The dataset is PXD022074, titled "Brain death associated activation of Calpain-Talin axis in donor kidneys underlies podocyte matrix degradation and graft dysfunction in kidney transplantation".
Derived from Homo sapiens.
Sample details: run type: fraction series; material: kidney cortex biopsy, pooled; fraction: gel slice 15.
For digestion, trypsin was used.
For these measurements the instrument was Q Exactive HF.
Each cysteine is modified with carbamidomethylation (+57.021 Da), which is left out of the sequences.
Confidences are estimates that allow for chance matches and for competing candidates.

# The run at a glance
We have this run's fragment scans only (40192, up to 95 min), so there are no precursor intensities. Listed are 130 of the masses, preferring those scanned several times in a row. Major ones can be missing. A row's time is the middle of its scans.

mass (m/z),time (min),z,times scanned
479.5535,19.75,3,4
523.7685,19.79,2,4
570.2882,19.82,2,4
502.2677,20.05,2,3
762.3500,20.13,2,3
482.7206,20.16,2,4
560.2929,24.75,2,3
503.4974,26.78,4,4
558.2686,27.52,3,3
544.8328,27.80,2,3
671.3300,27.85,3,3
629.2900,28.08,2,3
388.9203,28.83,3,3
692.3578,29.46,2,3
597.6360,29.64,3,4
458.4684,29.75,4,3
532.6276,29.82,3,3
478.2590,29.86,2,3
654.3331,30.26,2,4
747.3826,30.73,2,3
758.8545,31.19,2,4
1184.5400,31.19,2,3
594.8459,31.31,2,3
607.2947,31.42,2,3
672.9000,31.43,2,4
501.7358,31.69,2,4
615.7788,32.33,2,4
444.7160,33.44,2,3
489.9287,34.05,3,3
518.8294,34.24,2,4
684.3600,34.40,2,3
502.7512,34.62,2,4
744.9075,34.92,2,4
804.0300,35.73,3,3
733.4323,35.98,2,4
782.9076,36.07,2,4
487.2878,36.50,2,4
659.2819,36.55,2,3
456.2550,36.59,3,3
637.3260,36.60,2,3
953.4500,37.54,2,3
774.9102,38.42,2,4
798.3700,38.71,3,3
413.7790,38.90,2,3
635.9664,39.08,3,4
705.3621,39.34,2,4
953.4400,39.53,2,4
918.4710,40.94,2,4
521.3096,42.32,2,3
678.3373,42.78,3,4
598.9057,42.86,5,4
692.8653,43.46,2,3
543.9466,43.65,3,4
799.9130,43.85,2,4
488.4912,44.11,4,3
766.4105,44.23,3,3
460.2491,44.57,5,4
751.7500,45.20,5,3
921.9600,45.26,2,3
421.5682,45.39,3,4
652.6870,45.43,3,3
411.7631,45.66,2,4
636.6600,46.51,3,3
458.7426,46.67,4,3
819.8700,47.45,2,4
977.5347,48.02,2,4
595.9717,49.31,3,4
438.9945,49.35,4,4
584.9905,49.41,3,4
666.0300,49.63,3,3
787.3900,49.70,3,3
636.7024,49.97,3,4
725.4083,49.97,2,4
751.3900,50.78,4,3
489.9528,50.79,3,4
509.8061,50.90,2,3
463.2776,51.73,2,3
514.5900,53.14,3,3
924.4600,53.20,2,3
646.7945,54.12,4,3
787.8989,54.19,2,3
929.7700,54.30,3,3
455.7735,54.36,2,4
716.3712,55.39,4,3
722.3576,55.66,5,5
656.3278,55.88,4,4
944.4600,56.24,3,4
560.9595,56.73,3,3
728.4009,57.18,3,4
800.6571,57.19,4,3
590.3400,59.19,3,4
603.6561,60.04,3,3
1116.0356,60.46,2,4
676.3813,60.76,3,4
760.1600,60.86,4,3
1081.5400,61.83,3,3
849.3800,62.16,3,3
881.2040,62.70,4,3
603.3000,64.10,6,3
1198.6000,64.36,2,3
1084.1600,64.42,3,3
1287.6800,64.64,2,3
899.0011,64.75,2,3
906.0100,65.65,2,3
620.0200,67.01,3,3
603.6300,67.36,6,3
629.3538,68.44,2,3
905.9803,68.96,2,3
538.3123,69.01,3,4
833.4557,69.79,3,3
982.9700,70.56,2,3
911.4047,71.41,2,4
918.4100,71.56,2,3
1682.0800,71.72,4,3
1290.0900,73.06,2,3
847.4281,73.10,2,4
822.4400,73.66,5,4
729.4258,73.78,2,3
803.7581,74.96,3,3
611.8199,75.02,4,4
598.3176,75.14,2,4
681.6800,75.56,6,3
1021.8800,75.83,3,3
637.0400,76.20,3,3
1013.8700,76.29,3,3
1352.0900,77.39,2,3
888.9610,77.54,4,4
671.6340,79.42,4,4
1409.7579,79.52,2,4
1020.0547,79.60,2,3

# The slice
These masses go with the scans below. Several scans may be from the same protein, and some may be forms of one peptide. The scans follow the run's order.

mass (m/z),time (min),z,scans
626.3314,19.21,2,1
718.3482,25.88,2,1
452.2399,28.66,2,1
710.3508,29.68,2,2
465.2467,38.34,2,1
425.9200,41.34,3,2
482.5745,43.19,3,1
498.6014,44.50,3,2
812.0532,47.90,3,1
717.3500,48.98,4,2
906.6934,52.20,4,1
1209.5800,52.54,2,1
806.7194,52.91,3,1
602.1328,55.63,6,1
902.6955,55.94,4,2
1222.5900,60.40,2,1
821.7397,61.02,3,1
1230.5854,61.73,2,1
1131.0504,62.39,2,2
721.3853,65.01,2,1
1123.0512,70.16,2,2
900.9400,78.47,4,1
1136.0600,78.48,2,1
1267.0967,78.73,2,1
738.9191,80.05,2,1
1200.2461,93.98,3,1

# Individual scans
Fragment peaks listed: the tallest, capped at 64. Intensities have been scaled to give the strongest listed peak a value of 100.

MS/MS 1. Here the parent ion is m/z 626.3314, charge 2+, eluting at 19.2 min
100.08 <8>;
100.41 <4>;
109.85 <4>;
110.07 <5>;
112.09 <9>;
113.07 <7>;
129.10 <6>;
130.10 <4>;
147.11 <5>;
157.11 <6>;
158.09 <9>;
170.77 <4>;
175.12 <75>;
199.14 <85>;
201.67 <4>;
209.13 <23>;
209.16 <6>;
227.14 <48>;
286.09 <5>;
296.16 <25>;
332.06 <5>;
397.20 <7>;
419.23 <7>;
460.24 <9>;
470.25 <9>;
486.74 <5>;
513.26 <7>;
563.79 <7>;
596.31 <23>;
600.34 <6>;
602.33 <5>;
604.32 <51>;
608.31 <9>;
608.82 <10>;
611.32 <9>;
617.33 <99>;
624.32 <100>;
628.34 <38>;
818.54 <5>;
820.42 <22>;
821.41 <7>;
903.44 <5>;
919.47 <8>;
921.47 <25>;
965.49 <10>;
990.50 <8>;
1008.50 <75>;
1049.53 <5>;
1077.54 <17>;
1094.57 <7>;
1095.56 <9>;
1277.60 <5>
Assignment: (+26)-VTSTGRPGHASR
Reliability: 85%
Protein: Aminoacylase-1 (ACY1, Q03154)
Annotated peaks:
| m/z | ion |
|---|---|
| 110.07 | Imm-H |
| 112.09 | Imm-R-NH3 |
| 157.11 | y1-H2O |
| 158.09 | y1-NH3 |
| 175.12 | y1 |
| 199.14 | a2 |
| 209.13 | b2-H2O |
| 227.14 | b2 |
| 296.16 | b3-H2O |
| 397.20 | b4-H2O |
| 419.23 | y8^2 |
| 460.24 | b9^2 |
| 470.25 | y4 |
| 513.26 | y10^2 |
| 563.79 | y11^2 |
| 600.34 | a6 |
| 611.32 | b6-NH3 |
| 617.33 | precursor-H2O^2 |
| 624.32 | y6 |
| 628.34 | b6 |
| 820.42 | y8-NH3 |
| 919.47 | b9 |
| 921.47 | y9-NH3 |
| 990.50 | b10 |
| 1008.50 | y10-NH3 |
| 1077.54 | b11 |

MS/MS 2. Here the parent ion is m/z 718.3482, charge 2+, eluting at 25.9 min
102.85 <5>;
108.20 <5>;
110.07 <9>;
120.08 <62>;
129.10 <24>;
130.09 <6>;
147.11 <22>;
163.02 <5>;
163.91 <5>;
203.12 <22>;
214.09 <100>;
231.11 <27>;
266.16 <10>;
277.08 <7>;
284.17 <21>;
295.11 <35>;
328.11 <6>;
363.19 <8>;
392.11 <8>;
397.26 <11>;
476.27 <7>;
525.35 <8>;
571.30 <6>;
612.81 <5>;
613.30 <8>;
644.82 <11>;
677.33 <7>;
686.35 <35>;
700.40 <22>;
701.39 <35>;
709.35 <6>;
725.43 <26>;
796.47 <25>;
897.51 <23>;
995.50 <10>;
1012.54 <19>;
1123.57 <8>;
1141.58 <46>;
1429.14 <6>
Assignment: FM(ox)EDTAAEKLHK
Reliability: 99%
Protein: Aminoacylase-1 (ACY1, Q03154)
Annotated peaks:
| m/z | ion |
|---|---|
| 110.07 | Imm-H |
| 120.08 | Imm-F |
| 129.10 | y1-H2O |
| 130.09 | y1-NH3 |
| 147.11 | y1 |
| 231.11 | b2-CH4SO |
| 266.16 | y2-H2O |
| 277.08 | internal M(ox)E |
| 284.17 | y2 |
| 295.11 | b2 |
| 392.11 | internal M(ox)ED |
| 397.26 | y3 |
| 525.35 | y4 |
| 571.30 | y10^2 |
| 644.82 | y11^2 |
| 686.35 | precursor-CH4SO^2 |
| 709.35 | precursor-H2O^2 |
| 725.43 | y6 |
| 796.47 | y7 |
| 897.51 | y8 |
| 995.50 | y9-NH3 |
| 1012.54 | y9 |
| 1123.57 | y10-H2O |
| 1141.58 | y10 |

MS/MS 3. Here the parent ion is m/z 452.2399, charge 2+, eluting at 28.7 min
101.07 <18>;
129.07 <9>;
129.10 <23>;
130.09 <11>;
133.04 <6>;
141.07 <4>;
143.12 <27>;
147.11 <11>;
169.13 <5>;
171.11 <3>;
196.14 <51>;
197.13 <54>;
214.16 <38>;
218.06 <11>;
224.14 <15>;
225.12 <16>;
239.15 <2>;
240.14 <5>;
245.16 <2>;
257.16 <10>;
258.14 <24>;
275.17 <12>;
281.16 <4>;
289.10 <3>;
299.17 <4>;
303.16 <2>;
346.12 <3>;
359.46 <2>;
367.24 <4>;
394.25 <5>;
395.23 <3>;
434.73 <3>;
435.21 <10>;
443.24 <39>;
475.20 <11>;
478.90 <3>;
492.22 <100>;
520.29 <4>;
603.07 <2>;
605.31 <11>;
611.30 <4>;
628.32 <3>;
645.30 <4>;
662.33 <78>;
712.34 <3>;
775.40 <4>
Assignment: QLGLGCQK
Reliability: 99%
Protein: Aminoacylase-1 (ACY1, Q03154)
Annotated peaks:
| m/z | ion |
|---|---|
| 101.07 | a1 |
| 129.10 | y1-H2O |
| 130.09 | y1-NH3 |
| 133.04 | Imm-C(cam) |
| 143.12 | internal LG-CO |
| 147.11 | y1 |
| 171.11 | internal LG |
| 214.16 | a2 |
| 218.06 | internal GC |
| 224.14 | b2-H2O |
| 225.12 | b2-NH3 |
| 257.16 | y2-H2O |
| 258.14 | y2-NH3 |
| 275.17 | y2 |
| 281.16 | b3-H2O |
| 289.10 | internal CQ |
| 299.17 | b3 |
| 303.16 | y5^2 |
| 346.12 | internal GCQ |
| 394.25 | b4-H2O |
| 395.23 | b4-NH3 |
| 435.21 | y3 |
| 443.24 | precursor-H2O^2 |
| 475.20 | y4-NH3 |
| 492.22 | y4 |
| 605.31 | y5 |
| 611.30 | b6-H2O |
| 645.30 | y6-NH3 |
| 662.33 | y6 |

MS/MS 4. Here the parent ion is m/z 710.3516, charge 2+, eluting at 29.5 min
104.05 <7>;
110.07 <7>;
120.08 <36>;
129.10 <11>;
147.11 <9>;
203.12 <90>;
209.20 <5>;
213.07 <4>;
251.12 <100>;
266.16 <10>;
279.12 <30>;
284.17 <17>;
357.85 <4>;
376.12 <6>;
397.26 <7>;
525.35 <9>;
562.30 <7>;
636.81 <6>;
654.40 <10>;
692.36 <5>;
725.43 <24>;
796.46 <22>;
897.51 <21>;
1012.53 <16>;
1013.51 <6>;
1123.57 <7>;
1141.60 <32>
Relative to scan 2, this peptide measures about 15.99 Da lighter. Recurring here: that scan's y2, y3, y4, y6, y7, y8, y9 and y10. Shifted by that mass, divided by the ion's charge: scan 2's b2 to 279.12, y11^2 to 636.81.
Assignment: FMEDTAAEKLHK
Reliability: 99%
Protein: Aminoacylase-1 (ACY1, Q03154)
Annotated peaks:
| m/z | ion |
|---|---|
| 104.05 | Imm-M |
| 110.07 | Imm-H |
| 120.08 | Imm-F |
| 129.10 | y1-H2O |
| 147.11 | y1 |
| 251.12 | a2 |
| 266.16 | y2-H2O |
| 279.12 | b2 |
| 284.17 | y2 |
| 376.12 | internal MED |
| 397.26 | y3 |
| 525.35 | y4 |
| 562.30 | y10-H2O^2 |
| 636.81 | y11^2 |
| 654.40 | y5 |
| 725.43 | y6 |
| 796.46 | y7 |
| 897.51 | y8 |
| 1012.53 | y9 |
| 1123.57 | y10-H2O |
| 1141.60 | y10 |

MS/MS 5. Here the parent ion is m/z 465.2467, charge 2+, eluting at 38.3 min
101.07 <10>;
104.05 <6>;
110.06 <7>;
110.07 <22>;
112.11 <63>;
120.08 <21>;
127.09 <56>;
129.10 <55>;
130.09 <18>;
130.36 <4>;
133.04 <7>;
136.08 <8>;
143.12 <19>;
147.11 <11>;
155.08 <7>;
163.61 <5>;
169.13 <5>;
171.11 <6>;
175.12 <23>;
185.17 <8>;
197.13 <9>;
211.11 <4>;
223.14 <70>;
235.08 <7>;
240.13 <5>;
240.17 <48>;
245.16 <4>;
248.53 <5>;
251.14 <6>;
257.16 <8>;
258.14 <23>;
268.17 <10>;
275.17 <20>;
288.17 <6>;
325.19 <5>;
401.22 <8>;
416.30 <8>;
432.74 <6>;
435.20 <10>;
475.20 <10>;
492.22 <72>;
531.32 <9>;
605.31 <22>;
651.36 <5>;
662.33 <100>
Compared with scan 3, this peptide measures about 26.01 Da heavier. Shared peaks include scan 3's y1, y2, y3, y4, y5 and y6. Moved by the same mass: scan 3's b3 to 325.19.
Assignment: (+26)-QLGLGCQK
Reliability: 90%
Protein: Aminoacylase-1 (ACY1, Q03154)
Annotated peaks:
| m/z | ion |
|---|---|
| 101.07 | Imm-Q |
| 127.09 | a1 |
| 129.10 | y1-H2O |
| 130.09 | y1-NH3 |
| 133.04 | Imm-C(cam) |
| 143.12 | internal LG-CO |
| 147.11 | y1 |
| 155.08 | b1 |
| 171.11 | internal LG |
| 240.17 | a2 |
| 251.14 | b2-NH3 |
| 257.16 | y2-H2O |
| 258.14 | y2-NH3 |
| 268.17 | b2 |
| 275.17 | y2 |
| 325.19 | b3 |
| 435.20 | y3 |
| 475.20 | y4-NH3 |
| 492.22 | y4 |
| 605.31 | y5 |
| 662.33 | y6 |

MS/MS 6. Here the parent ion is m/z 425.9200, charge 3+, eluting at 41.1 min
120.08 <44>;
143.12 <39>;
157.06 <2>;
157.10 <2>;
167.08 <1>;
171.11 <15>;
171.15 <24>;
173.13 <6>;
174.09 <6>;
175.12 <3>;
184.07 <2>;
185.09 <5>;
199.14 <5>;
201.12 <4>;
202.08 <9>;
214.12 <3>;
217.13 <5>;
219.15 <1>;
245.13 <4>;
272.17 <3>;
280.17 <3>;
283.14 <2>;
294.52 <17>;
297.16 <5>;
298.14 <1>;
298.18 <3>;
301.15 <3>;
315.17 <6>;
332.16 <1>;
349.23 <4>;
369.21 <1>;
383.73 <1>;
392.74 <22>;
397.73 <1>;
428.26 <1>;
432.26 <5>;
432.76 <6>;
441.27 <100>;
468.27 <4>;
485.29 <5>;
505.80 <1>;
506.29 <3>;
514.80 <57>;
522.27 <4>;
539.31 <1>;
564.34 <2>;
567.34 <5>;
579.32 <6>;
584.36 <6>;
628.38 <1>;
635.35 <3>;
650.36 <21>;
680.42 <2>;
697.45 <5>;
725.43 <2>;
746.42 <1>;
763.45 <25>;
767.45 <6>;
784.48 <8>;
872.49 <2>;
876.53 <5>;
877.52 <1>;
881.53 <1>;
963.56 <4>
Assignment: VVNSILAFREK
Reliability: 99%
Protein: Aminoacylase-1 (ACY1, Q03154)
Annotated peaks:
| m/z | ion |
|---|---|
| 120.08 | Imm-F |
| 171.15 | a2 |
| 199.14 | b2 |
| 283.14 | internal VNS-H2O |
| 297.16 | internal NSI-H2O |
| 301.15 | internal VNS |
| 315.17 | internal NSI |
| 432.26 | y3 |
| 539.31 | y9^2 |
| 579.32 | y4 |
| 650.36 | y5 |
| 746.42 | y6-NH3 |
| 763.45 | y6 |
| 876.53 | y7 |
| 963.56 | y8 |

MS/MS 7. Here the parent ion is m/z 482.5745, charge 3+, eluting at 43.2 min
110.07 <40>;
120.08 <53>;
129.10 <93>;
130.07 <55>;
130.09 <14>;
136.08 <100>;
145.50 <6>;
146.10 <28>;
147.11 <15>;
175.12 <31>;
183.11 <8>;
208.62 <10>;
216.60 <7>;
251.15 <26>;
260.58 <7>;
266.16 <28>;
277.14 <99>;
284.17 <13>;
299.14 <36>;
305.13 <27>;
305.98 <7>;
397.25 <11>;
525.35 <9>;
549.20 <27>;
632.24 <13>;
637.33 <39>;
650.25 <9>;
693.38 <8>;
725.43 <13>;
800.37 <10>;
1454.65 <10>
Relative to scan 4, this peptide measures about 26.01 Da heavier. Shared peaks include that scan's y1, y2, y3, y4 and y6. Shifted by that mass: scan 4's b2 to 305.13.
Assignment: (+26)-FMEDTAAEKLHK
Reliability: 90%
Protein: Aminoacylase-1 (ACY1, Q03154)
Annotated peaks:
| m/z | ion |
|---|---|
| 110.07 | Imm-H |
| 120.08 | Imm-F |
| 129.10 | y1-H2O |
| 130.09 | y1-NH3 |
| 146.10 | a1 |
| 147.11 | y1 |
| 251.15 | internal LH |
| 266.16 | y2-H2O |
| 277.14 | a2 |
| 284.17 | y2 |
| 305.13 | b2 |
| 397.25 | y3 |
| 525.35 | y4 |
| 549.20 | b4 |
| 632.24 | b5-H2O |
| 650.25 | b5 |
| 725.43 | y6 |

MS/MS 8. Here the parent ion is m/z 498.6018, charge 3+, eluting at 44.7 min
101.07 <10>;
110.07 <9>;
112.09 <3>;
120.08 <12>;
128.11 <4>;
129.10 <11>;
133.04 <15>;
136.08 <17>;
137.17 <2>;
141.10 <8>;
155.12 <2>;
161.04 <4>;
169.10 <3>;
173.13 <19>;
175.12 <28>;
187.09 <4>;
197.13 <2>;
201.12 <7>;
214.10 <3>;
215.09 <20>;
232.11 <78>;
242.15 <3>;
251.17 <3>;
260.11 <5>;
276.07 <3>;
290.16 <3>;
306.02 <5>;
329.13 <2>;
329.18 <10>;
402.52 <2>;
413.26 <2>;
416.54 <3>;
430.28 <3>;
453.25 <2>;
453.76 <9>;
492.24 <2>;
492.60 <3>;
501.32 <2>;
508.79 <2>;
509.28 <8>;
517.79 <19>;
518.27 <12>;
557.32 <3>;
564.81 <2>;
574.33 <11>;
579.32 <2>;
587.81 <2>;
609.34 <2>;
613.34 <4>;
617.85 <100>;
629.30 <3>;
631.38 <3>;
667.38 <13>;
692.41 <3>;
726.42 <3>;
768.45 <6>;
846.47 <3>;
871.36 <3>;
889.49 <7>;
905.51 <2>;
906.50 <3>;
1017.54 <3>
Assignment: CVSIQYLEAVRR
Reliability: 99%
Protein: Aminoacylase-1 (ACY1, Q03154)
Annotated peaks:
| m/z | ion |
|---|---|
| 101.07 | Imm-Q |
| 112.09 | Imm-R-NH3 |
| 133.04 | a1 |
| 136.08 | Imm-Y |
| 173.13 | internal SI-CO |
| 175.12 | y1 |
| 201.12 | internal SI |
| 232.11 | a2 |
| 242.15 | internal IQ |
| 251.17 | y4^2 |
| 260.11 | b2 |
| 329.13 | b3-H2O |
| 329.18 | internal SIQ |
| 413.26 | y3-NH3 |
| 430.28 | y3 |
| 453.76 | y7^2 |
| 492.60 | precursor-H2O^3 |
| 501.32 | y4 |
| 508.79 | y8-H2O^2 |
| 509.28 | y8-NH3^2 |
| 517.79 | y8^2 |
| 574.33 | y9^2 |
| 609.34 | y10-NH3^2 |
| 613.34 | y5-NH3 |
| 617.85 | y10^2 |
| 667.38 | y11^2 |
| 726.42 | y6-NH3 |
| 889.49 | y7-NH3 |
| 906.50 | y7 |
| 1017.54 | y8-NH3 |

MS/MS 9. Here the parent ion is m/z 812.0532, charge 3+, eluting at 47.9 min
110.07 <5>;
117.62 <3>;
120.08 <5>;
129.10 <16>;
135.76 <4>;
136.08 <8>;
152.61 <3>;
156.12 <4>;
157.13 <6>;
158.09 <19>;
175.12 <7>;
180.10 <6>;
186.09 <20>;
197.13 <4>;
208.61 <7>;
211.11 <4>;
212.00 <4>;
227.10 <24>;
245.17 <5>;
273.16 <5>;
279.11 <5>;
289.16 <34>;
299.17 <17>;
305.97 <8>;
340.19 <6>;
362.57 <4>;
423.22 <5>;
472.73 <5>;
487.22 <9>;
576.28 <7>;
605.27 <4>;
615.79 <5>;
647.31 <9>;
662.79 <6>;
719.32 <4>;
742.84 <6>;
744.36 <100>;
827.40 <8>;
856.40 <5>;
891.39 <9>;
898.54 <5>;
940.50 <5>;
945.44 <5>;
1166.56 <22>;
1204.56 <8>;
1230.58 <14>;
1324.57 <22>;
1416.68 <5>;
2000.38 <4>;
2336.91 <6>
Assignment: VCKDMNLTLEPEIM(ox)PAATDNR
Reliability: 90%
Protein: Aminoacylase-1 (ACY1, Q03154)
Annotated peaks:
| m/z | ion |
|---|---|
| 158.09 | y1-NH3 |
| 175.12 | y1 |
| 227.10 | internal EP |
| 289.16 | y2 |
| 340.19 | internal LEP |
| 472.73 | b8-H2O^2 |
| 487.22 | y4-H2O |
| 576.28 | y5 |
| 615.79 | y11^2 |
| 647.31 | y6 |
| 744.36 | y7 |
| 827.40 | y8-CH4SO |
| 891.39 | y8 |
| 1204.56 | b10 |
| 1230.58 | y11 |

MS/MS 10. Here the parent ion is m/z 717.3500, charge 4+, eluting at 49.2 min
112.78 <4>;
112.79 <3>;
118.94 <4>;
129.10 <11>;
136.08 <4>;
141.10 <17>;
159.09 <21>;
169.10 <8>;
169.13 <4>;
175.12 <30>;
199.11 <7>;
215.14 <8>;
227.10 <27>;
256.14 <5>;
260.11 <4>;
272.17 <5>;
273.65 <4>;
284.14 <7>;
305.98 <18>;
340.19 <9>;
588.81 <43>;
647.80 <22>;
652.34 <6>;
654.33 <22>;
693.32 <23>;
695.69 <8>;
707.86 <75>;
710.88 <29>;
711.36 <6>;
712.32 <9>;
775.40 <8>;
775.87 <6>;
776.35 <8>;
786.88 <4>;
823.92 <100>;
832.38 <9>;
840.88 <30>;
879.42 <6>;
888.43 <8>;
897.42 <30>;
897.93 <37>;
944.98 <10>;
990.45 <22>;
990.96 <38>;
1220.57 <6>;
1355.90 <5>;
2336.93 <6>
Assignment: VCKDM(ox)NLTLEPEIMPAATDNRYIR
Reliability: 90%
Protein: Aminoacylase-1 (ACY1, Q03154)
Annotated peaks:
| m/z | ion |
|---|---|
| 136.08 | Imm-Y |
| 175.12 | y1 |
| 260.11 | b2 |
| 340.19 | internal LEP |
| 588.81 | y10^2 |
| 654.33 | y11^2 |
| 710.88 | y12^2 |
| 775.40 | y13^2 |
| 823.92 | y14^2 |
| 879.42 | y15-H2O^2 |
| 888.43 | y15^2 |
| 944.98 | y16^2 |
| 1220.57 | b10 |

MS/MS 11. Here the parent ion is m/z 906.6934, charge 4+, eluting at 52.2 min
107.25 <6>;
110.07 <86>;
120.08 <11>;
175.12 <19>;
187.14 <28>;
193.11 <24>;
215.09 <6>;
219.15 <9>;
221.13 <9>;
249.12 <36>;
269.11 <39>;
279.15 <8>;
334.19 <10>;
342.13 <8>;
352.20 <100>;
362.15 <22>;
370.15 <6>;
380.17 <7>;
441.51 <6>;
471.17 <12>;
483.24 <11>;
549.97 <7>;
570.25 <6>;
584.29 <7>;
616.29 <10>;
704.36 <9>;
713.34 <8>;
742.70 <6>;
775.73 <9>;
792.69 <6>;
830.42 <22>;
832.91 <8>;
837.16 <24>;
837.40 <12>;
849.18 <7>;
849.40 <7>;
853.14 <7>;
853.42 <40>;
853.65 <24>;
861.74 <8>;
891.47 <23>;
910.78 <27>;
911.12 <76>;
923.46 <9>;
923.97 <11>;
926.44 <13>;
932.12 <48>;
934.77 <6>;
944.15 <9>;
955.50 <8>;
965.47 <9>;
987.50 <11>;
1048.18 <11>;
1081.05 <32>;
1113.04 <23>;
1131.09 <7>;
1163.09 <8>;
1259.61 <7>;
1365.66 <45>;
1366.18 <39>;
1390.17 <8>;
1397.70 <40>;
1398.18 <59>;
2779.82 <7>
Assignment: TIHMTFVPDEEVGGHQGM(ox)ELFVQRPEFHALR
Reliability: 90%
Protein: Aminoacylase-1 (ACY1, Q03154)
Annotated peaks:
| m/z | ion |
|---|---|
| 110.07 | Imm-H |
| 120.08 | Imm-F |
| 175.12 | y1 |
| 187.14 | a2 |
| 334.19 | b3-H2O |
| 342.13 | internal PDE |
| 352.20 | b3 |
| 362.15 | internal MTF-H2O |
| 370.15 | internal HMT |
| 380.17 | internal MTF |
| 471.17 | internal PDEE |
| 483.24 | b4 |
| 584.29 | b5 |
| 704.36 | y17^3 |
| 713.34 | b6-H2O |
| 830.42 | b7 |
| 891.47 | y15-CH4SO^2 |
| 923.46 | y15^2 |
| 923.97 | y15^2+i |
| 932.12 | y24^3 |
| 955.50 | y16-CH4SO^2 |
| 987.50 | y16^2 |
| 1081.05 | y19-CH4SO^2 |
| 1113.04 | y19^2 |
| 1397.70 | y24^2 |

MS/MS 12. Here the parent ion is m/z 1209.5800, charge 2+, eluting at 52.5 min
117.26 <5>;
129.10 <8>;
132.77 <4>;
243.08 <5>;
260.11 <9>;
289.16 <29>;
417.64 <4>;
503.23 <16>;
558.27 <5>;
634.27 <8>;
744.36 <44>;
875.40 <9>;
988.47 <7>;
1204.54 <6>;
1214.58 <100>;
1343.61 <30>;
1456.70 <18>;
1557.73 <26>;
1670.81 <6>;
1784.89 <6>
Against scan 9, this peptide measures about 15.99 Da lighter. Recurring here: that scan's y2 and y7. Shifted by that mass: that scan's y8 to 875.40, y11 to 1214.58.
Assignment: VCKDMNLTLEPEIMPAATDNR
Reliability: 99%
Protein: Aminoacylase-1 (ACY1, Q03154)
Annotated peaks:
| m/z | ion |
|---|---|
| 260.11 | b2 |
| 289.16 | y2 |
| 503.23 | b4 |
| 558.27 | y5-H2O |
| 634.27 | b5 |
| 744.36 | y7 |
| 875.40 | y8 |
| 988.47 | y9 |
| 1214.58 | y11 |
| 1343.61 | y12 |
| 1456.70 | y13 |
| 1784.89 | y16 |

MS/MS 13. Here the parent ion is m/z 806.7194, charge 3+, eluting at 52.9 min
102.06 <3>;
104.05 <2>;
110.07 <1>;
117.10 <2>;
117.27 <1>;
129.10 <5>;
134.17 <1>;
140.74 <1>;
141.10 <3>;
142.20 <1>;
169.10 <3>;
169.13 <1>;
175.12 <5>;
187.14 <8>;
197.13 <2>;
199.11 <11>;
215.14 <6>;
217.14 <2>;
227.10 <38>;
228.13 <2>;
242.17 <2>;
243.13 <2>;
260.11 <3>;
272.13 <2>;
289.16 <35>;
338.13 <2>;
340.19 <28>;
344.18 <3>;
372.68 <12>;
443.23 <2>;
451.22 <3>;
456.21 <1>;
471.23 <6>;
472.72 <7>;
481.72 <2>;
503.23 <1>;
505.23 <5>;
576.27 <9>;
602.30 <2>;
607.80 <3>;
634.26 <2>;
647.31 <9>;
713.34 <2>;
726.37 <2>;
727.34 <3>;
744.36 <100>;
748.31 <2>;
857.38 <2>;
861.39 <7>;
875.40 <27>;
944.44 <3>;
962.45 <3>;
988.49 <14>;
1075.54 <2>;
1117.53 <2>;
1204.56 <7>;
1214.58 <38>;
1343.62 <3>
Same neutral mass as scan 12, at another charge and at about the same time. The peaks in common include that scan's b4, b5, y2, y7, y8, y9, y11 and y12.
Assignment: VCKDMNLTLEPEIMPAATDNR
Reliability: 99%
Protein: Aminoacylase-1 (ACY1, Q03154)
Annotated peaks:
| m/z | ion |
|---|---|
| 102.06 | Imm-E |
| 104.05 | Imm-M |
| 141.10 | internal PA-CO |
| 169.10 | internal PA |
| 175.12 | y1 |
| 187.14 | internal LT-CO |
| 197.13 | internal LT-H2O |
| 199.11 | internal EP-CO |
| 215.14 | internal LT |
| 227.10 | internal EP |
| 228.13 | internal NL |
| 243.13 | internal LE |
| 260.11 | b2 |
| 272.13 | y2-NH3 |
| 289.16 | y2 |
| 340.19 | internal LEP |
| 372.68 | y7^2 |
| 456.21 | internal PAATD |
| 471.23 | internal PEIM |
| 472.72 | b8-H2O^2 |
| 481.72 | b8^2 |
| 503.23 | b4 |
| 505.23 | y4 |
| 576.27 | y5 |
| 607.80 | y11^2 |
| 634.26 | b5 |
| 647.31 | y6 |
| 727.34 | y7-NH3 |
| 744.36 | y7 |
| 748.31 | b6 |
| 857.38 | y8-H2O |
| 861.39 | b7 |
| 875.40 | y8 |
| 944.44 | b8-H2O |
| 962.45 | b8 |
| 988.49 | y9 |
| 1075.54 | b9 |
| 1117.53 | y10 |
| 1204.56 | b10 |
| 1214.58 | y11 |
| 1343.62 | y12 |

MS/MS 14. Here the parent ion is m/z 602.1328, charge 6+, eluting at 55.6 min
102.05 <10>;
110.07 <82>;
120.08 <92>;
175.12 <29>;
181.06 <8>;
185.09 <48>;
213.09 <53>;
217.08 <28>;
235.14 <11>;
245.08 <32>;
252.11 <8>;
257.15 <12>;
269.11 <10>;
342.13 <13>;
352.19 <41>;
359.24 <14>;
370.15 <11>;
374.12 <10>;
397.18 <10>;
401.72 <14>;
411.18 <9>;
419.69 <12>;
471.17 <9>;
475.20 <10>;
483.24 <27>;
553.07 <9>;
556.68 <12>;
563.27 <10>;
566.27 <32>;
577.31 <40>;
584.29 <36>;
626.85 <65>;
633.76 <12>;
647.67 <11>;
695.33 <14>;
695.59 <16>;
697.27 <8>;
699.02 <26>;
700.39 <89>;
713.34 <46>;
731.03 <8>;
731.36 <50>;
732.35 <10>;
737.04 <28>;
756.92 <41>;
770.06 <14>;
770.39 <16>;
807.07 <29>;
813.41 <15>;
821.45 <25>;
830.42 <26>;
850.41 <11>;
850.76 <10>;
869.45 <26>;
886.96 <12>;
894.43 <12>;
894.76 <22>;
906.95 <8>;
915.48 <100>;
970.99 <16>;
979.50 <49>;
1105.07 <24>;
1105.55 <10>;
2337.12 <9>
Against scan 11, this peptide measures about 15.99 Da lighter. Shared peaks include scan 11's b3, b4, b5, b7 and y1. Shifted by that mass, divided by the ion's charge: scan 11's y15^2 to 915.48, y16^2 to 979.50, y17^3 to 699.02, y19^2 to 1105.07.
Assignment: TIHMTFVPDEEVGGHQGMELFVQRPEFHALR
Reliability: 99%
Protein: Aminoacylase-1 (ACY1, Q03154)
Annotated peaks:
| m/z | ion |
|---|---|
| 102.05 | Imm-E |
| 110.07 | Imm-H |
| 120.08 | Imm-F |
| 175.12 | y1 |
| 185.09 | internal PD-CO |
| 213.09 | internal PD |
| 217.08 | internal DE-CO |
| 245.08 | internal DE |
| 252.11 | internal GGH |
| 269.11 | internal HM |
| 342.13 | internal PDE |
| 352.19 | b3 |
| 359.24 | y3 |
| 370.15 | internal HMT |
| 374.12 | internal DEE |
| 471.17 | internal PDEE |
| 483.24 | b4 |
| 566.27 | b5-H2O |
| 577.31 | y9^2 |
| 584.29 | b5 |
| 626.85 | y10^2 |
| 699.02 | y17^3 |
| 700.39 | y11^2 |
| 713.34 | b6-H2O |
| 731.36 | b6 |
| 737.04 | y19^3 |
| 756.92 | y12^2 |
| 770.06 | y20^3 |
| 821.45 | y13^2 |
| 830.42 | b7 |
| 869.45 | y7 |
| 886.96 | y14^2 |
| 894.43 | y23^3 |
| 894.76 | y23^3+i |
| 906.95 | y15-NH3^2 |
| 915.48 | y15^2 |
| 970.99 | y16-NH3^2 |
| 979.50 | y16^2 |
| 1105.07 | y19^2 |

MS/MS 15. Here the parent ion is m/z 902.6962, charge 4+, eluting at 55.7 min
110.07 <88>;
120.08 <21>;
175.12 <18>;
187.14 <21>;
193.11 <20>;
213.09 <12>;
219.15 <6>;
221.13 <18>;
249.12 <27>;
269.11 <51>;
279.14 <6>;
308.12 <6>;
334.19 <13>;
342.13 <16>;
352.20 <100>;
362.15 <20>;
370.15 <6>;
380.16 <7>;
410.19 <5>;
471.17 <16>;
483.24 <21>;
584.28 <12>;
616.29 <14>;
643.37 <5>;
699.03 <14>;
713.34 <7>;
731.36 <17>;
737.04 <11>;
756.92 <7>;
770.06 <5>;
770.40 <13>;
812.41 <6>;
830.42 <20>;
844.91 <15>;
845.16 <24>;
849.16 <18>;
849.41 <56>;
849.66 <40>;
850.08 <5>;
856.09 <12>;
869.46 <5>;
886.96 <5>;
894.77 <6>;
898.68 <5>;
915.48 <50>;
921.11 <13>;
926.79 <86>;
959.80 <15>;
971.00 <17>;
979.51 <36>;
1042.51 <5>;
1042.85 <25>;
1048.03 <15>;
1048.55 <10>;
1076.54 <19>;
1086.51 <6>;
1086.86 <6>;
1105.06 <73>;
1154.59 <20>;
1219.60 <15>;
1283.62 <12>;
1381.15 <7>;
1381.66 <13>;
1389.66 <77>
Same neutral mass as scan 14, in a different charge state and at about the same time. Recurring here: scan 14's y12^2, y14^2, y15^2, y16^2, y17^3, y19^2, y19^3 and y20^3.
Assignment: TIHMTFVPDEEVGGHQGMELFVQRPEFHALR
Reliability: 99%
Protein: Aminoacylase-1 (ACY1, Q03154)
Annotated peaks:
| m/z | ion |
|---|---|
| 110.07 | Imm-H |
| 120.08 | Imm-F |
| 175.12 | y1 |
| 187.14 | a2 |
| 213.09 | internal PD |
| 221.13 | internal TF-CO |
| 249.12 | internal TF |
| 269.11 | internal HM |
| 334.19 | b3-H2O |
| 342.13 | internal PDE |
| 352.20 | b3 |
| 362.15 | internal MTF-H2O |
| 370.15 | internal HMT |
| 380.16 | internal MTF |
| 471.17 | internal PDEE |
| 483.24 | b4 |
| 584.28 | b5 |
| 643.37 | y5 |
| 699.03 | y17^3 |
| 713.34 | b6-H2O |
| 731.36 | b6 |
| 737.04 | y19^3 |
| 756.92 | y12^2 |
| 770.06 | y20^3 |
| 770.40 | y20^3+i |
| 812.41 | b7-H2O |
| 830.42 | b7 |
| 849.16 | y29^4 |
| 849.41 | y29^4+i |
| 849.66 | y29^4+2i |
| 856.09 | y22^3 |
| 869.46 | y7 |
| 886.96 | y14^2 |
| 915.48 | y15^2 |
| 926.79 | y24^3 |
| 959.80 | y25^3 |
| 971.00 | y16-NH3^2 |
| 979.51 | y16^2 |
| 1042.51 | b9 |
| 1048.03 | y17^2 |
| 1076.54 | y18^2 |
| 1105.06 | y19^2 |
| 1154.59 | y20^2 |
| 1283.62 | y22^2 |
| 1381.15 | y24-NH3^2 |
| 1381.66 | b12-H2O |
| 1389.66 | y24^2 |

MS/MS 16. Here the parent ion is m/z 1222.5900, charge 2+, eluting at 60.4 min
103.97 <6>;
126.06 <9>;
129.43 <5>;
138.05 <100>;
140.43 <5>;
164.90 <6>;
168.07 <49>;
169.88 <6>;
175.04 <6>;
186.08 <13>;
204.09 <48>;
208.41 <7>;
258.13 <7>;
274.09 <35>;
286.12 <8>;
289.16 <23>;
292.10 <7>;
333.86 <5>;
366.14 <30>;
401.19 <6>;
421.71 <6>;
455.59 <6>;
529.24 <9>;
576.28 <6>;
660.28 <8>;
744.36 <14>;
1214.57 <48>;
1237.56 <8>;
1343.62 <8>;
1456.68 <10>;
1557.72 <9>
Assignment: (+26)-VCKDMNLTLEPEIMPAATDNR
Reliability: 35%
Protein: Aminoacylase-1 (ACY1, Q03154), if the peptide is right
Annotated peaks:
| m/z | ion |
|---|---|
| 258.13 | a2 |
| 286.12 | b2 |
| 289.16 | y2 |
| 529.24 | b4 |
| 660.28 | b5 |
| 744.36 | y7 |
| 1214.57 | y11 |
| 1343.62 | y12 |
| 1456.68 | b12 |

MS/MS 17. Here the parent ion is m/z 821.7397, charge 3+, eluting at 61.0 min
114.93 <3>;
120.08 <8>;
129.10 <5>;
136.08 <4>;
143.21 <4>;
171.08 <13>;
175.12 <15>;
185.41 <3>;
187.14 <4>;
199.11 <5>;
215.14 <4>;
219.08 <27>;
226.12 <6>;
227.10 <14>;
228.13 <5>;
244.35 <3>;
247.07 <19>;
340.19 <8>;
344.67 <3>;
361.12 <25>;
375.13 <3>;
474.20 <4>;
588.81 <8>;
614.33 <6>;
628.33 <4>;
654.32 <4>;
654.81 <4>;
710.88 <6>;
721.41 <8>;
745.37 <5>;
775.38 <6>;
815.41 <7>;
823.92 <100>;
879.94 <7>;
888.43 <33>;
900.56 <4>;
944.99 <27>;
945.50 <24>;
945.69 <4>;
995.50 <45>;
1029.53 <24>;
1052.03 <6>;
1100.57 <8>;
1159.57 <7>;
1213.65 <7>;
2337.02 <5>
Relative to scan 10, the neutral mass is about 403.17 Da lighter. The peaks in common include scan 10's y1, y10^2, y11^2, y12^2, y13^2, y14^2, y15^2 and y16^2.
Assignment: DMNLTLEPEIMPAATDNRYIR
Reliability: 99%
Protein: Aminoacylase-1 (ACY1, Q03154)
Annotated peaks:
| m/z | ion |
|---|---|
| 136.08 | Imm-Y |
| 175.12 | y1 |
| 187.14 | internal LT-CO |
| 199.11 | internal EP-CO |
| 215.14 | internal LT |
| 219.08 | a2 |
| 227.10 | internal EP |
| 228.13 | internal NL |
| 247.07 | b2 |
| 340.19 | internal LEP |
| 361.12 | b3 |
| 474.20 | b4 |
| 588.81 | y10^2 |
| 654.32 | y11^2 |
| 710.88 | y12^2 |
| 721.41 | y5 |
| 775.38 | y13^2 |
| 815.41 | y14-NH3^2 |
| 823.92 | y14^2 |
| 879.94 | y15-NH3^2 |
| 888.43 | y15^2 |
| 944.99 | y16^2 |
| 995.50 | y17^2 |
| 1052.03 | y18^2 |
| 1100.57 | y19-NH3^2 |
| 1159.57 | y10-NH3 |

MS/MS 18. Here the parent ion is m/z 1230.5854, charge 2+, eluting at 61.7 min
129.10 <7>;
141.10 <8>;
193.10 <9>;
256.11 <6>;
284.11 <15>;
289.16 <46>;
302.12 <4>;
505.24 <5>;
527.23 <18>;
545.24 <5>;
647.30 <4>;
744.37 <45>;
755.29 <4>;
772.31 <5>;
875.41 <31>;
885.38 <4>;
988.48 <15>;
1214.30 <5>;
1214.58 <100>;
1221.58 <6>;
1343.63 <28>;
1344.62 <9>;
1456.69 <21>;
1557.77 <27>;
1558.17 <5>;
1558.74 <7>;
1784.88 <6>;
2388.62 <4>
Relative to scan 12, the neutral mass is about 42.01 Da heavier. Recurring here: that scan's y2, y7, y8, y9, y11, y13 and y16. Shifted by that mass: scan 12's b2 to 302.12, b4 to 545.24.
Assignment: (ac)-VCKDMNLTLEPEIMPAATDNR
Reliability: 90%
Protein: Aminoacylase-1 (ACY1, Q03154)
Annotated peaks:
| m/z | ion |
|---|---|
| 284.11 | b2-H2O |
| 289.16 | y2 |
| 302.12 | b2 |
| 505.24 | y4 |
| 527.23 | b4-H2O |
| 545.24 | b4 |
| 744.37 | y7 |
| 772.31 | b6-H2O |
| 875.41 | y8 |
| 988.48 | y9 |
| 1214.58 | y11 |
| 1221.58 | precursor-H2O^2 |
| 1343.63 | b11 |
| 1456.69 | y13 |
| 1557.77 | y14 |
| 1784.88 | y16 |

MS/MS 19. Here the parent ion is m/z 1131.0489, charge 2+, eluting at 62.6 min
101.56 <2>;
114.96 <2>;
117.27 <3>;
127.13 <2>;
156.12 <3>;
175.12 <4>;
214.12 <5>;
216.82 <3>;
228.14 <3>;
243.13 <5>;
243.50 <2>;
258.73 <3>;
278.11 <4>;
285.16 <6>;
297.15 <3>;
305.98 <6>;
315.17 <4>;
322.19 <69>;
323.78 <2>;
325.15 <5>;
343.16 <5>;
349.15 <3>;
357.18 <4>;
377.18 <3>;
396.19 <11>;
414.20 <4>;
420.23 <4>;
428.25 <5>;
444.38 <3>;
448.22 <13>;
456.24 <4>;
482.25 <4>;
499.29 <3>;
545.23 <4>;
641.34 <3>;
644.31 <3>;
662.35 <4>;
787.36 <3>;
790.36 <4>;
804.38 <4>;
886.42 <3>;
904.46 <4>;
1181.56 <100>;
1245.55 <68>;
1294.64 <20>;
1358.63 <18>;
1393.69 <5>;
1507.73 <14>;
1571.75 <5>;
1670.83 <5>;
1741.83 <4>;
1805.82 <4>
Assignment: LEGGVAYNVIPATM(ox)SASFDFR
Reliability: 90%
Protein: Aminoacylase-1 (ACY1, Q03154)
Annotated peaks:
| m/z | ion |
|---|---|
| 175.12 | y1 |
| 214.12 | internal GGV |
| 228.14 | internal GVA |
| 243.13 | b2 |
| 285.16 | internal GGVA |
| 322.19 | y2 |
| 343.16 | internal EGGV |
| 349.15 | internal AYN |
| 357.18 | b4 |
| 377.18 | internal YNV |
| 428.25 | a5 |
| 448.22 | internal VAYN |
| 456.24 | b5 |
| 787.36 | b8-NH3 |
| 804.38 | b8 |
| 886.42 | b9-NH3 |
| 1181.56 | y11-CH4SO |
| 1245.55 | y11 |
| 1294.64 | y12-CH4SO |
| 1358.63 | y12 |
| 1571.75 | y14 |

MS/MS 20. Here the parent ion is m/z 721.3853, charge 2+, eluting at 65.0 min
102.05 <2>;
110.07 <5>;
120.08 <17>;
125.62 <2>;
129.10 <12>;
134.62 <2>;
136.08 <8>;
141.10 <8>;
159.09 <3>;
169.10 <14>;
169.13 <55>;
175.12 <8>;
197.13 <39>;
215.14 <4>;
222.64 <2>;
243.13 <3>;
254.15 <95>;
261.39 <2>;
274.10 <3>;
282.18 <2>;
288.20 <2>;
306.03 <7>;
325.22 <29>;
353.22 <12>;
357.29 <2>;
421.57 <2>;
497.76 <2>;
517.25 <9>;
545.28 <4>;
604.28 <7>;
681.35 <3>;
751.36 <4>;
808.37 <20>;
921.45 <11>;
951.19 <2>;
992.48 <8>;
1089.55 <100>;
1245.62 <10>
Assignment: (+26)-AVGVPALGFSPMNR
Reliability: 85%
Protein: Aminoacylase-1 (ACY1, Q03154)
Annotated peaks:
| m/z | ion |
|---|---|
| 120.08 | Imm-F |
| 141.10 | internal PA-CO |
| 169.10 | internal PA |
| 169.13 | a2 |
| 175.12 | y1 |
| 197.13 | b2 |
| 254.15 | b3 |
| 282.18 | internal PAL |
| 325.22 | a4 |
| 353.22 | b4 |
| 517.25 | y4 |
| 545.28 | y10^2 |
| 604.28 | y5 |
| 751.36 | y6 |
| 808.37 | y7 |
| 921.45 | y8 |
| 992.48 | y9 |
| 1089.55 | y10 |
| 1245.62 | y12 |

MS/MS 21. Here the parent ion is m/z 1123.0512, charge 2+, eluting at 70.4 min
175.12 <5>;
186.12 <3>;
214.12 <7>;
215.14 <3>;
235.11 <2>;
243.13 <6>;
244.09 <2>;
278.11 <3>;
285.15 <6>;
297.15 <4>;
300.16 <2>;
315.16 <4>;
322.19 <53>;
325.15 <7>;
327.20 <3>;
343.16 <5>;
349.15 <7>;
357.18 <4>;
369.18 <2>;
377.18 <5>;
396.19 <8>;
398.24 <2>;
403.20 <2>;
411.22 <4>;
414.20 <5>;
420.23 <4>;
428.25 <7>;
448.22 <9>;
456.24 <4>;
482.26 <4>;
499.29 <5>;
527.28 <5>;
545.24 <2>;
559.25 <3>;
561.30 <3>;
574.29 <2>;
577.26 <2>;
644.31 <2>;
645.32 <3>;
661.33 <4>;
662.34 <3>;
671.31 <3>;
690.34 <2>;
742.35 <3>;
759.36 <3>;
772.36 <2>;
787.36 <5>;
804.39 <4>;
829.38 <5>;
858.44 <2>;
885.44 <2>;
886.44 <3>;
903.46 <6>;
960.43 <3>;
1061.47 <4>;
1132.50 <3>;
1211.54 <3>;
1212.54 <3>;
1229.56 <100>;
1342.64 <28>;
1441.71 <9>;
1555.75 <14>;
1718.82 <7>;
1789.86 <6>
Relative to scan 19, this peptide measures about 16.00 Da lighter. Recurring here: that scan's b2, b4, b5, b8, y1 and y2. Moved by the same mass: scan 19's y11 to 1229.56, y12 to 1342.64, y14 to 1555.75.
Assignment: LEGGVAYNVIPATMSASFDFR
Reliability: 99%
Protein: Aminoacylase-1 (ACY1, Q03154)
Annotated peaks:
| m/z | ion |
|---|---|
| 175.12 | y1 |
| 186.12 | internal NV-CO |
| 214.12 | internal NV |
| 215.14 | a2 |
| 235.11 | internal AY |
| 243.13 | b2 |
| 244.09 | internal EGG |
| 278.11 | internal YN |
| 285.15 | internal GGVA |
| 300.16 | b3 |
| 322.19 | y2 |
| 327.20 | internal NVI |
| 343.16 | internal EGGV |
| 349.15 | internal AYN |
| 357.18 | b4 |
| 377.18 | internal YNV |
| 448.22 | internal VAYN |
| 456.24 | b5 |
| 499.29 | a6 |
| 527.28 | b6 |
| 662.34 | a7 |
| 671.31 | y5 |
| 690.34 | b7 |
| 742.35 | y6 |
| 787.36 | b8-NH3 |
| 804.39 | b8 |
| 829.38 | y7 |
| 885.44 | b9-H2O |
| 886.44 | b9-NH3 |
| 903.46 | b9 |
| 960.43 | y8 |
| 1061.47 | y9 |
| 1132.50 | y10 |
| 1211.54 | y11-H2O |
| 1212.54 | y11-NH3 |
| 1229.56 | y11 |
| 1342.64 | y12 |
| 1441.71 | y13 |
| 1555.75 | y14 |
| 1718.82 | y15 |
| 1789.86 | y16 |

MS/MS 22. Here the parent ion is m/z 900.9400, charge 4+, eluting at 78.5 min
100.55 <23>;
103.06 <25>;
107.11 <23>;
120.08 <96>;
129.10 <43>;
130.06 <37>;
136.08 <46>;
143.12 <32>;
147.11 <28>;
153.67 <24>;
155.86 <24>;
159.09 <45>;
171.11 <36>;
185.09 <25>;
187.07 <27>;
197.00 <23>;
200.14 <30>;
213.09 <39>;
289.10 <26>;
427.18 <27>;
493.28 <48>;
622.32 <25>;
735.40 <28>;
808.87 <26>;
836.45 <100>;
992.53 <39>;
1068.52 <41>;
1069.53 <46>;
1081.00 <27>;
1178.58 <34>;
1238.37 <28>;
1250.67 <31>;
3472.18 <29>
Assignment: VAPDVDFKAFEEQLQSWCQAAGEGVTLEFAQK isolated at M+2
Reliability: 85%
Protein: Aminoacylase-1 (ACY1, Q03154)
Annotated peaks:
| m/z | ion |
|---|---|
| 120.08 | Imm-F |
| 129.10 | y1-H2O |
| 143.12 | a2 |
| 147.11 | y1 |
| 159.09 | Imm-W |
| 171.11 | b2 |
| 185.09 | internal PD-CO |
| 187.07 | internal GE |
| 200.14 | internal KA |
| 213.09 | internal PD |
| 289.10 | internal CQ |
| 427.18 | internal PDVD |
| 493.28 | y4 |
| 622.32 | y5 |
| 735.40 | y6 |
| 836.45 | y7 |
| 992.53 | y9 |
| 1178.58 | y11 |

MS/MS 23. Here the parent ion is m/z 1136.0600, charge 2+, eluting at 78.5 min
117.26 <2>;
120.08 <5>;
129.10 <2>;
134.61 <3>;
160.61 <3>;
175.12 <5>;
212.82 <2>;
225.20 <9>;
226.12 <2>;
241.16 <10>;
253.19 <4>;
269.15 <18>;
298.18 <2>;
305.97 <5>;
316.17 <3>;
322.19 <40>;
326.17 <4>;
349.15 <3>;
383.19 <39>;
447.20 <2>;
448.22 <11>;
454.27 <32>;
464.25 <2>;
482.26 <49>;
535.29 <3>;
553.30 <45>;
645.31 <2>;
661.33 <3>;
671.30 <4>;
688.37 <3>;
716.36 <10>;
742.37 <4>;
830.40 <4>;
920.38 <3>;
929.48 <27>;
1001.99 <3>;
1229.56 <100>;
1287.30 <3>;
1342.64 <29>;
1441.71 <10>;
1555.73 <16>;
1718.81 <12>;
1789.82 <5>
Against scan 21, this peptide measures about 26.02 Da heavier. The peaks in common include that scan's y2, y5, y11, y12, y13, y14, y15 and y16. Moved by the same mass: that scan's b2 to 269.15, b3 to 326.17, b4 to 383.19, b5 to 482.26, b6 to 553.30.
Assignment: (+26)-LEGGVAYNVIPATMSASFDFR
Reliability: 90%
Protein: Aminoacylase-1 (ACY1, Q03154)
Annotated peaks:
| m/z | ion |
|---|---|
| 120.08 | Imm-F |
| 175.12 | y1 |
| 241.16 | a2 |
| 269.15 | b2 |
| 298.18 | a3 |
| 322.19 | y2 |
| 326.17 | b3 |
| 383.19 | b4 |
| 448.22 | internal VAYN |
| 454.27 | a5 |
| 464.25 | b5-H2O |
| 482.26 | b5 |
| 535.29 | b6-H2O |
| 553.30 | b6 |
| 671.30 | y5 |
| 688.37 | a7 |
| 716.36 | b7 |
| 830.40 | b8 |
| 929.48 | b9 |
| 1001.99 | y19^2 |
| 1229.56 | y11 |
| 1342.64 | y12 |
| 1441.71 | y13 |
| 1555.73 | y14 |
| 1718.81 | y15 |
| 1789.82 | y16 |

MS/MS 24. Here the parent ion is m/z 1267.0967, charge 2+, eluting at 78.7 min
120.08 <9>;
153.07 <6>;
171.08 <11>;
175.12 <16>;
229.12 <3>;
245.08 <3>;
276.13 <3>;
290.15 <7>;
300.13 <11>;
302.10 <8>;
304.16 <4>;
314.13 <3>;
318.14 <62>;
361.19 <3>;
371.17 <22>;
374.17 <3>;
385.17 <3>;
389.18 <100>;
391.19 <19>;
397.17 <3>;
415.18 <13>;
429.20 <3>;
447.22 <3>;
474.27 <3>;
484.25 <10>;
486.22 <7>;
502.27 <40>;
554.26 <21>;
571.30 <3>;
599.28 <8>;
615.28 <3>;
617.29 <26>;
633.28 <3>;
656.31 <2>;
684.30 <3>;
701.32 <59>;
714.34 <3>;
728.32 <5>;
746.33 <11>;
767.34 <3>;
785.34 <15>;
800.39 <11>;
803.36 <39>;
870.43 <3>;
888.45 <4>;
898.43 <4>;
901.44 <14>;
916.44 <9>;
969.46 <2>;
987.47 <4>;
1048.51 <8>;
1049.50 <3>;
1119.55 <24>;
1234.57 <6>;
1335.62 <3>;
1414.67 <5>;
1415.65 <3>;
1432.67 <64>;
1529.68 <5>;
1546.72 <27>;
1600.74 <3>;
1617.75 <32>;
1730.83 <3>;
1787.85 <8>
Assignment: (ac)-AGFALDEGIANPTDAFTVFYSER
Reliability: 90%
Protein: Aminoacylase-1 (ACY1, Q03154)
Annotated peaks:
| m/z | ion |
|---|---|
| 120.08 | Imm-F |
| 153.07 | b2-H2O |
| 171.08 | b2 |
| 175.12 | y1 |
| 229.12 | internal LD |
| 245.08 | internal DE |
| 276.13 | internal GFA |
| 290.15 | a3 |
| 300.13 | b3-H2O |
| 302.10 | internal DEG |
| 304.16 | y2 |
| 314.13 | internal PTD |
| 318.14 | b3 |
| 361.19 | a4 |
| 371.17 | b4-H2O |
| 374.17 | y3-NH3 |
| 385.17 | internal PTDA |
| 389.18 | b4 |
| 391.19 | y3 |
| 415.18 | internal LDEG |
| 429.20 | internal ALDE |
| 447.22 | internal FALD |
| 474.27 | a5 |
| 484.25 | b5-H2O |
| 502.27 | b5 |
| 554.26 | y4 |
| 599.28 | b6-H2O |
| 617.29 | b6 |
| 684.30 | y5-NH3 |
| 701.32 | y5 |
| 728.32 | b7-H2O |
| 746.33 | b7 |
| 785.34 | b8-H2O |
| 800.39 | y6 |
| 803.36 | b8 |
| 888.45 | a9 |
| 898.43 | b9-H2O |
| 901.44 | y7 |
| 916.44 | b9 |
| 969.46 | b10-H2O |
| 987.47 | b10 |
| 1048.51 | y8 |
| 1119.55 | y9 |
| 1234.57 | y10 |
| 1335.62 | y11 |
| 1415.65 | y12-NH3 |
| 1432.67 | y12 |
| 1529.68 | y13-NH3 |
| 1546.72 | y13 |
| 1600.74 | y14-NH3 |
| 1617.75 | y14 |
| 1730.83 | y15 |
| 1787.85 | y16 |

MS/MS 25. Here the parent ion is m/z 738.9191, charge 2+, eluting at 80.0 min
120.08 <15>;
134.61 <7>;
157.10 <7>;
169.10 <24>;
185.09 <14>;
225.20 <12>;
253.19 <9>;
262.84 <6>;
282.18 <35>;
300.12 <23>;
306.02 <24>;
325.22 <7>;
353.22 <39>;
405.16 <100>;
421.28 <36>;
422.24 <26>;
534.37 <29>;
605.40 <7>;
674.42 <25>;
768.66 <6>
Assignment: (+26)-LLPALASVPALPSDS
Reliability: 40%
Protein: Aminoacylase-1 (ACY1, Q03154), if the peptide is right
Annotated peaks:
| m/z | ion |
|---|---|
| 157.10 | internal PS-CO |
| 169.10 | internal PA |
| 185.09 | internal PS |
| 225.20 | a2 |
| 253.19 | b2 |
| 282.18 | internal LPA |
| 300.12 | internal PSD |
| 353.22 | internal PALA |
| 405.16 | y4 |
| 421.28 | b4 |
| 534.37 | b5 |
| 605.40 | b6 |
| 674.42 | b7-H2O |

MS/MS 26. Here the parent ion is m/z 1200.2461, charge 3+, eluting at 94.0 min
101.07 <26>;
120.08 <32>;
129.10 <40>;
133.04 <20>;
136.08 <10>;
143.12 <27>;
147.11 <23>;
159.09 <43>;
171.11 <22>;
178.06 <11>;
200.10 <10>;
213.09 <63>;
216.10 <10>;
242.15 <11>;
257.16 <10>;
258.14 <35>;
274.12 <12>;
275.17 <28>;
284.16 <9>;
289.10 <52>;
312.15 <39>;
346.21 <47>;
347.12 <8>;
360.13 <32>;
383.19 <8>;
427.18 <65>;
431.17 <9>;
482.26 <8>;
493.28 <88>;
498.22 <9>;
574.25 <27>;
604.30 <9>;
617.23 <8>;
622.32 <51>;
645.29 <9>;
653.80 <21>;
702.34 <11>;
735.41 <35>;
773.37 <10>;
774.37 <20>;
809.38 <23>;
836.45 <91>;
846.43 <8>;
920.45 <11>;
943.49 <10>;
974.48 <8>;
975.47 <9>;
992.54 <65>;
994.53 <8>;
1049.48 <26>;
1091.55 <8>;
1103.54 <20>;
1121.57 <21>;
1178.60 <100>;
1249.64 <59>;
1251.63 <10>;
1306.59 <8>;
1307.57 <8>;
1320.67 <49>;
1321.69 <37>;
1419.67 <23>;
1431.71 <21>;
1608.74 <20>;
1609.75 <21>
Assignment: VAPDVDFKAFEEQLQSWCQAAGEGVTLEFAQK
Reliability: 99%
Protein: Aminoacylase-1 (ACY1, Q03154)
Annotated peaks:
| m/z | ion |
|---|---|
| 101.07 | Imm-Q |
| 120.08 | Imm-F |
| 129.10 | y1-H2O |
| 133.04 | Imm-C(cam) |
| 143.12 | a2 |
| 147.11 | y1 |
| 159.09 | Imm-W |
| 171.11 | b2 |
| 200.10 | internal QA |
| 213.09 | internal PD |
| 216.10 | internal QS |
| 242.15 | internal QL |
| 257.16 | y2-H2O |
| 258.14 | y2-NH3 |
| 274.12 | internal SW |
| 275.17 | y2 |
| 289.10 | internal CQ |
| 312.15 | internal PDV |
| 346.21 | y3 |
| 347.12 | internal WC |
| 360.13 | internal CQA |
| 383.19 | b4 |
| 427.18 | internal PDVD |
| 431.17 | internal CQAA |
| 482.26 | b5 |
| 493.28 | y4 |
| 574.25 | internal PDVDF |
| 604.30 | y5-H2O |
| 622.32 | y5 |
| 702.34 | internal PDVDFK |
| 735.41 | y6 |
| 836.45 | y7 |
| 943.49 | b9 |
| 992.54 | y9 |
| 1121.57 | y10 |
| 1178.60 | y11 |
| 1249.64 | y12 |
| 1320.67 | y13 |
| 1419.67 | y25-NH3^2 |
| 1431.71 | y14-NH3 |

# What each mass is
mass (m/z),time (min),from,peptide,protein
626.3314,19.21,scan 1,(+26)-VTSTGRPGHASR,ACY1
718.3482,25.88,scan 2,FM(ox)EDTAAEKLHK,ACY1
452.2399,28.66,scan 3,QLGLGCQK,ACY1
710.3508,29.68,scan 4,FMEDTAAEKLHK,ACY1
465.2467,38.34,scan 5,(+26)-QLGLGCQK,ACY1
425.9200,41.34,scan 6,VVNSILAFREK,ACY1
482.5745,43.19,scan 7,(+26)-FMEDTAAEKLHK,ACY1
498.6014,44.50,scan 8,CVSIQYLEAVRR,ACY1
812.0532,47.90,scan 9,VCKDMNLTLEPEIM(ox)PAATDNR,ACY1
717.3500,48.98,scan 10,VCKDM(ox)NLTLEPEIMPAATDNRYIR,ACY1
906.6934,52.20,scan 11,TIHMTFVPDEEVGGHQGM(ox)ELFVQRPEFHALR,ACY1
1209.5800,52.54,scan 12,VCKDMNLTLEPEIMPAATDNR,ACY1
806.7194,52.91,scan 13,VCKDMNLTLEPEIMPAATDNR,ACY1
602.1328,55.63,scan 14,TIHMTFVPDEEVGGHQGMELFVQRPEFHALR,ACY1
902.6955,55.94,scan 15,TIHMTFVPDEEVGGHQGMELFVQRPEFHALR,ACY1
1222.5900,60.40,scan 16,(+26)-VCKDMNLTLEPEIMPAATDNR (only a guess),"ACY1, if the peptide is right"
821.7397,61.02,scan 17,DMNLTLEPEIMPAATDNRYIR,ACY1
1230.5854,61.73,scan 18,(ac)-VCKDMNLTLEPEIMPAATDNR,ACY1
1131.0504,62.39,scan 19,LEGGVAYNVIPATM(ox)SASFDFR,ACY1
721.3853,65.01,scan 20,(+26)-AVGVPALGFSPMNR,ACY1
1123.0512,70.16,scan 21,LEGGVAYNVIPATMSASFDFR,ACY1
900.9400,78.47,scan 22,VAPDVDFKAFEEQLQSWCQAAGEGVTLEFAQK isolated at M+2,ACY1
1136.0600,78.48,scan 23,(+26)-LEGGVAYNVIPATMSASFDFR,ACY1
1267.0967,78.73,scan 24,(ac)-AGFALDEGIANPTDAFTVFYSER,ACY1
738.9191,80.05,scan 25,(+26)-LLPALASVPALPSDS (only a guess),"ACY1, if the peptide is right"
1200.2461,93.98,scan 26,VAPDVDFKAFEEQLQSWCQAAGEGVTLEFAQK,ACY1

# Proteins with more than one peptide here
- Scans 1, 2, 3, 4, 5, 6, 7, 8, 9, 10, 11, 12, 13, 14, 15, 17, 18, 19, 20, 21, 22, 23, 24 and 26: 13 peptides of Aminoacylase-1 (ACY1, Q03154). These scans cover residues 44-51, 116-127, 138-191, 198-232, 256-308 and 330-367 of its 408 residues. Scans 16 and 25 may belong here too.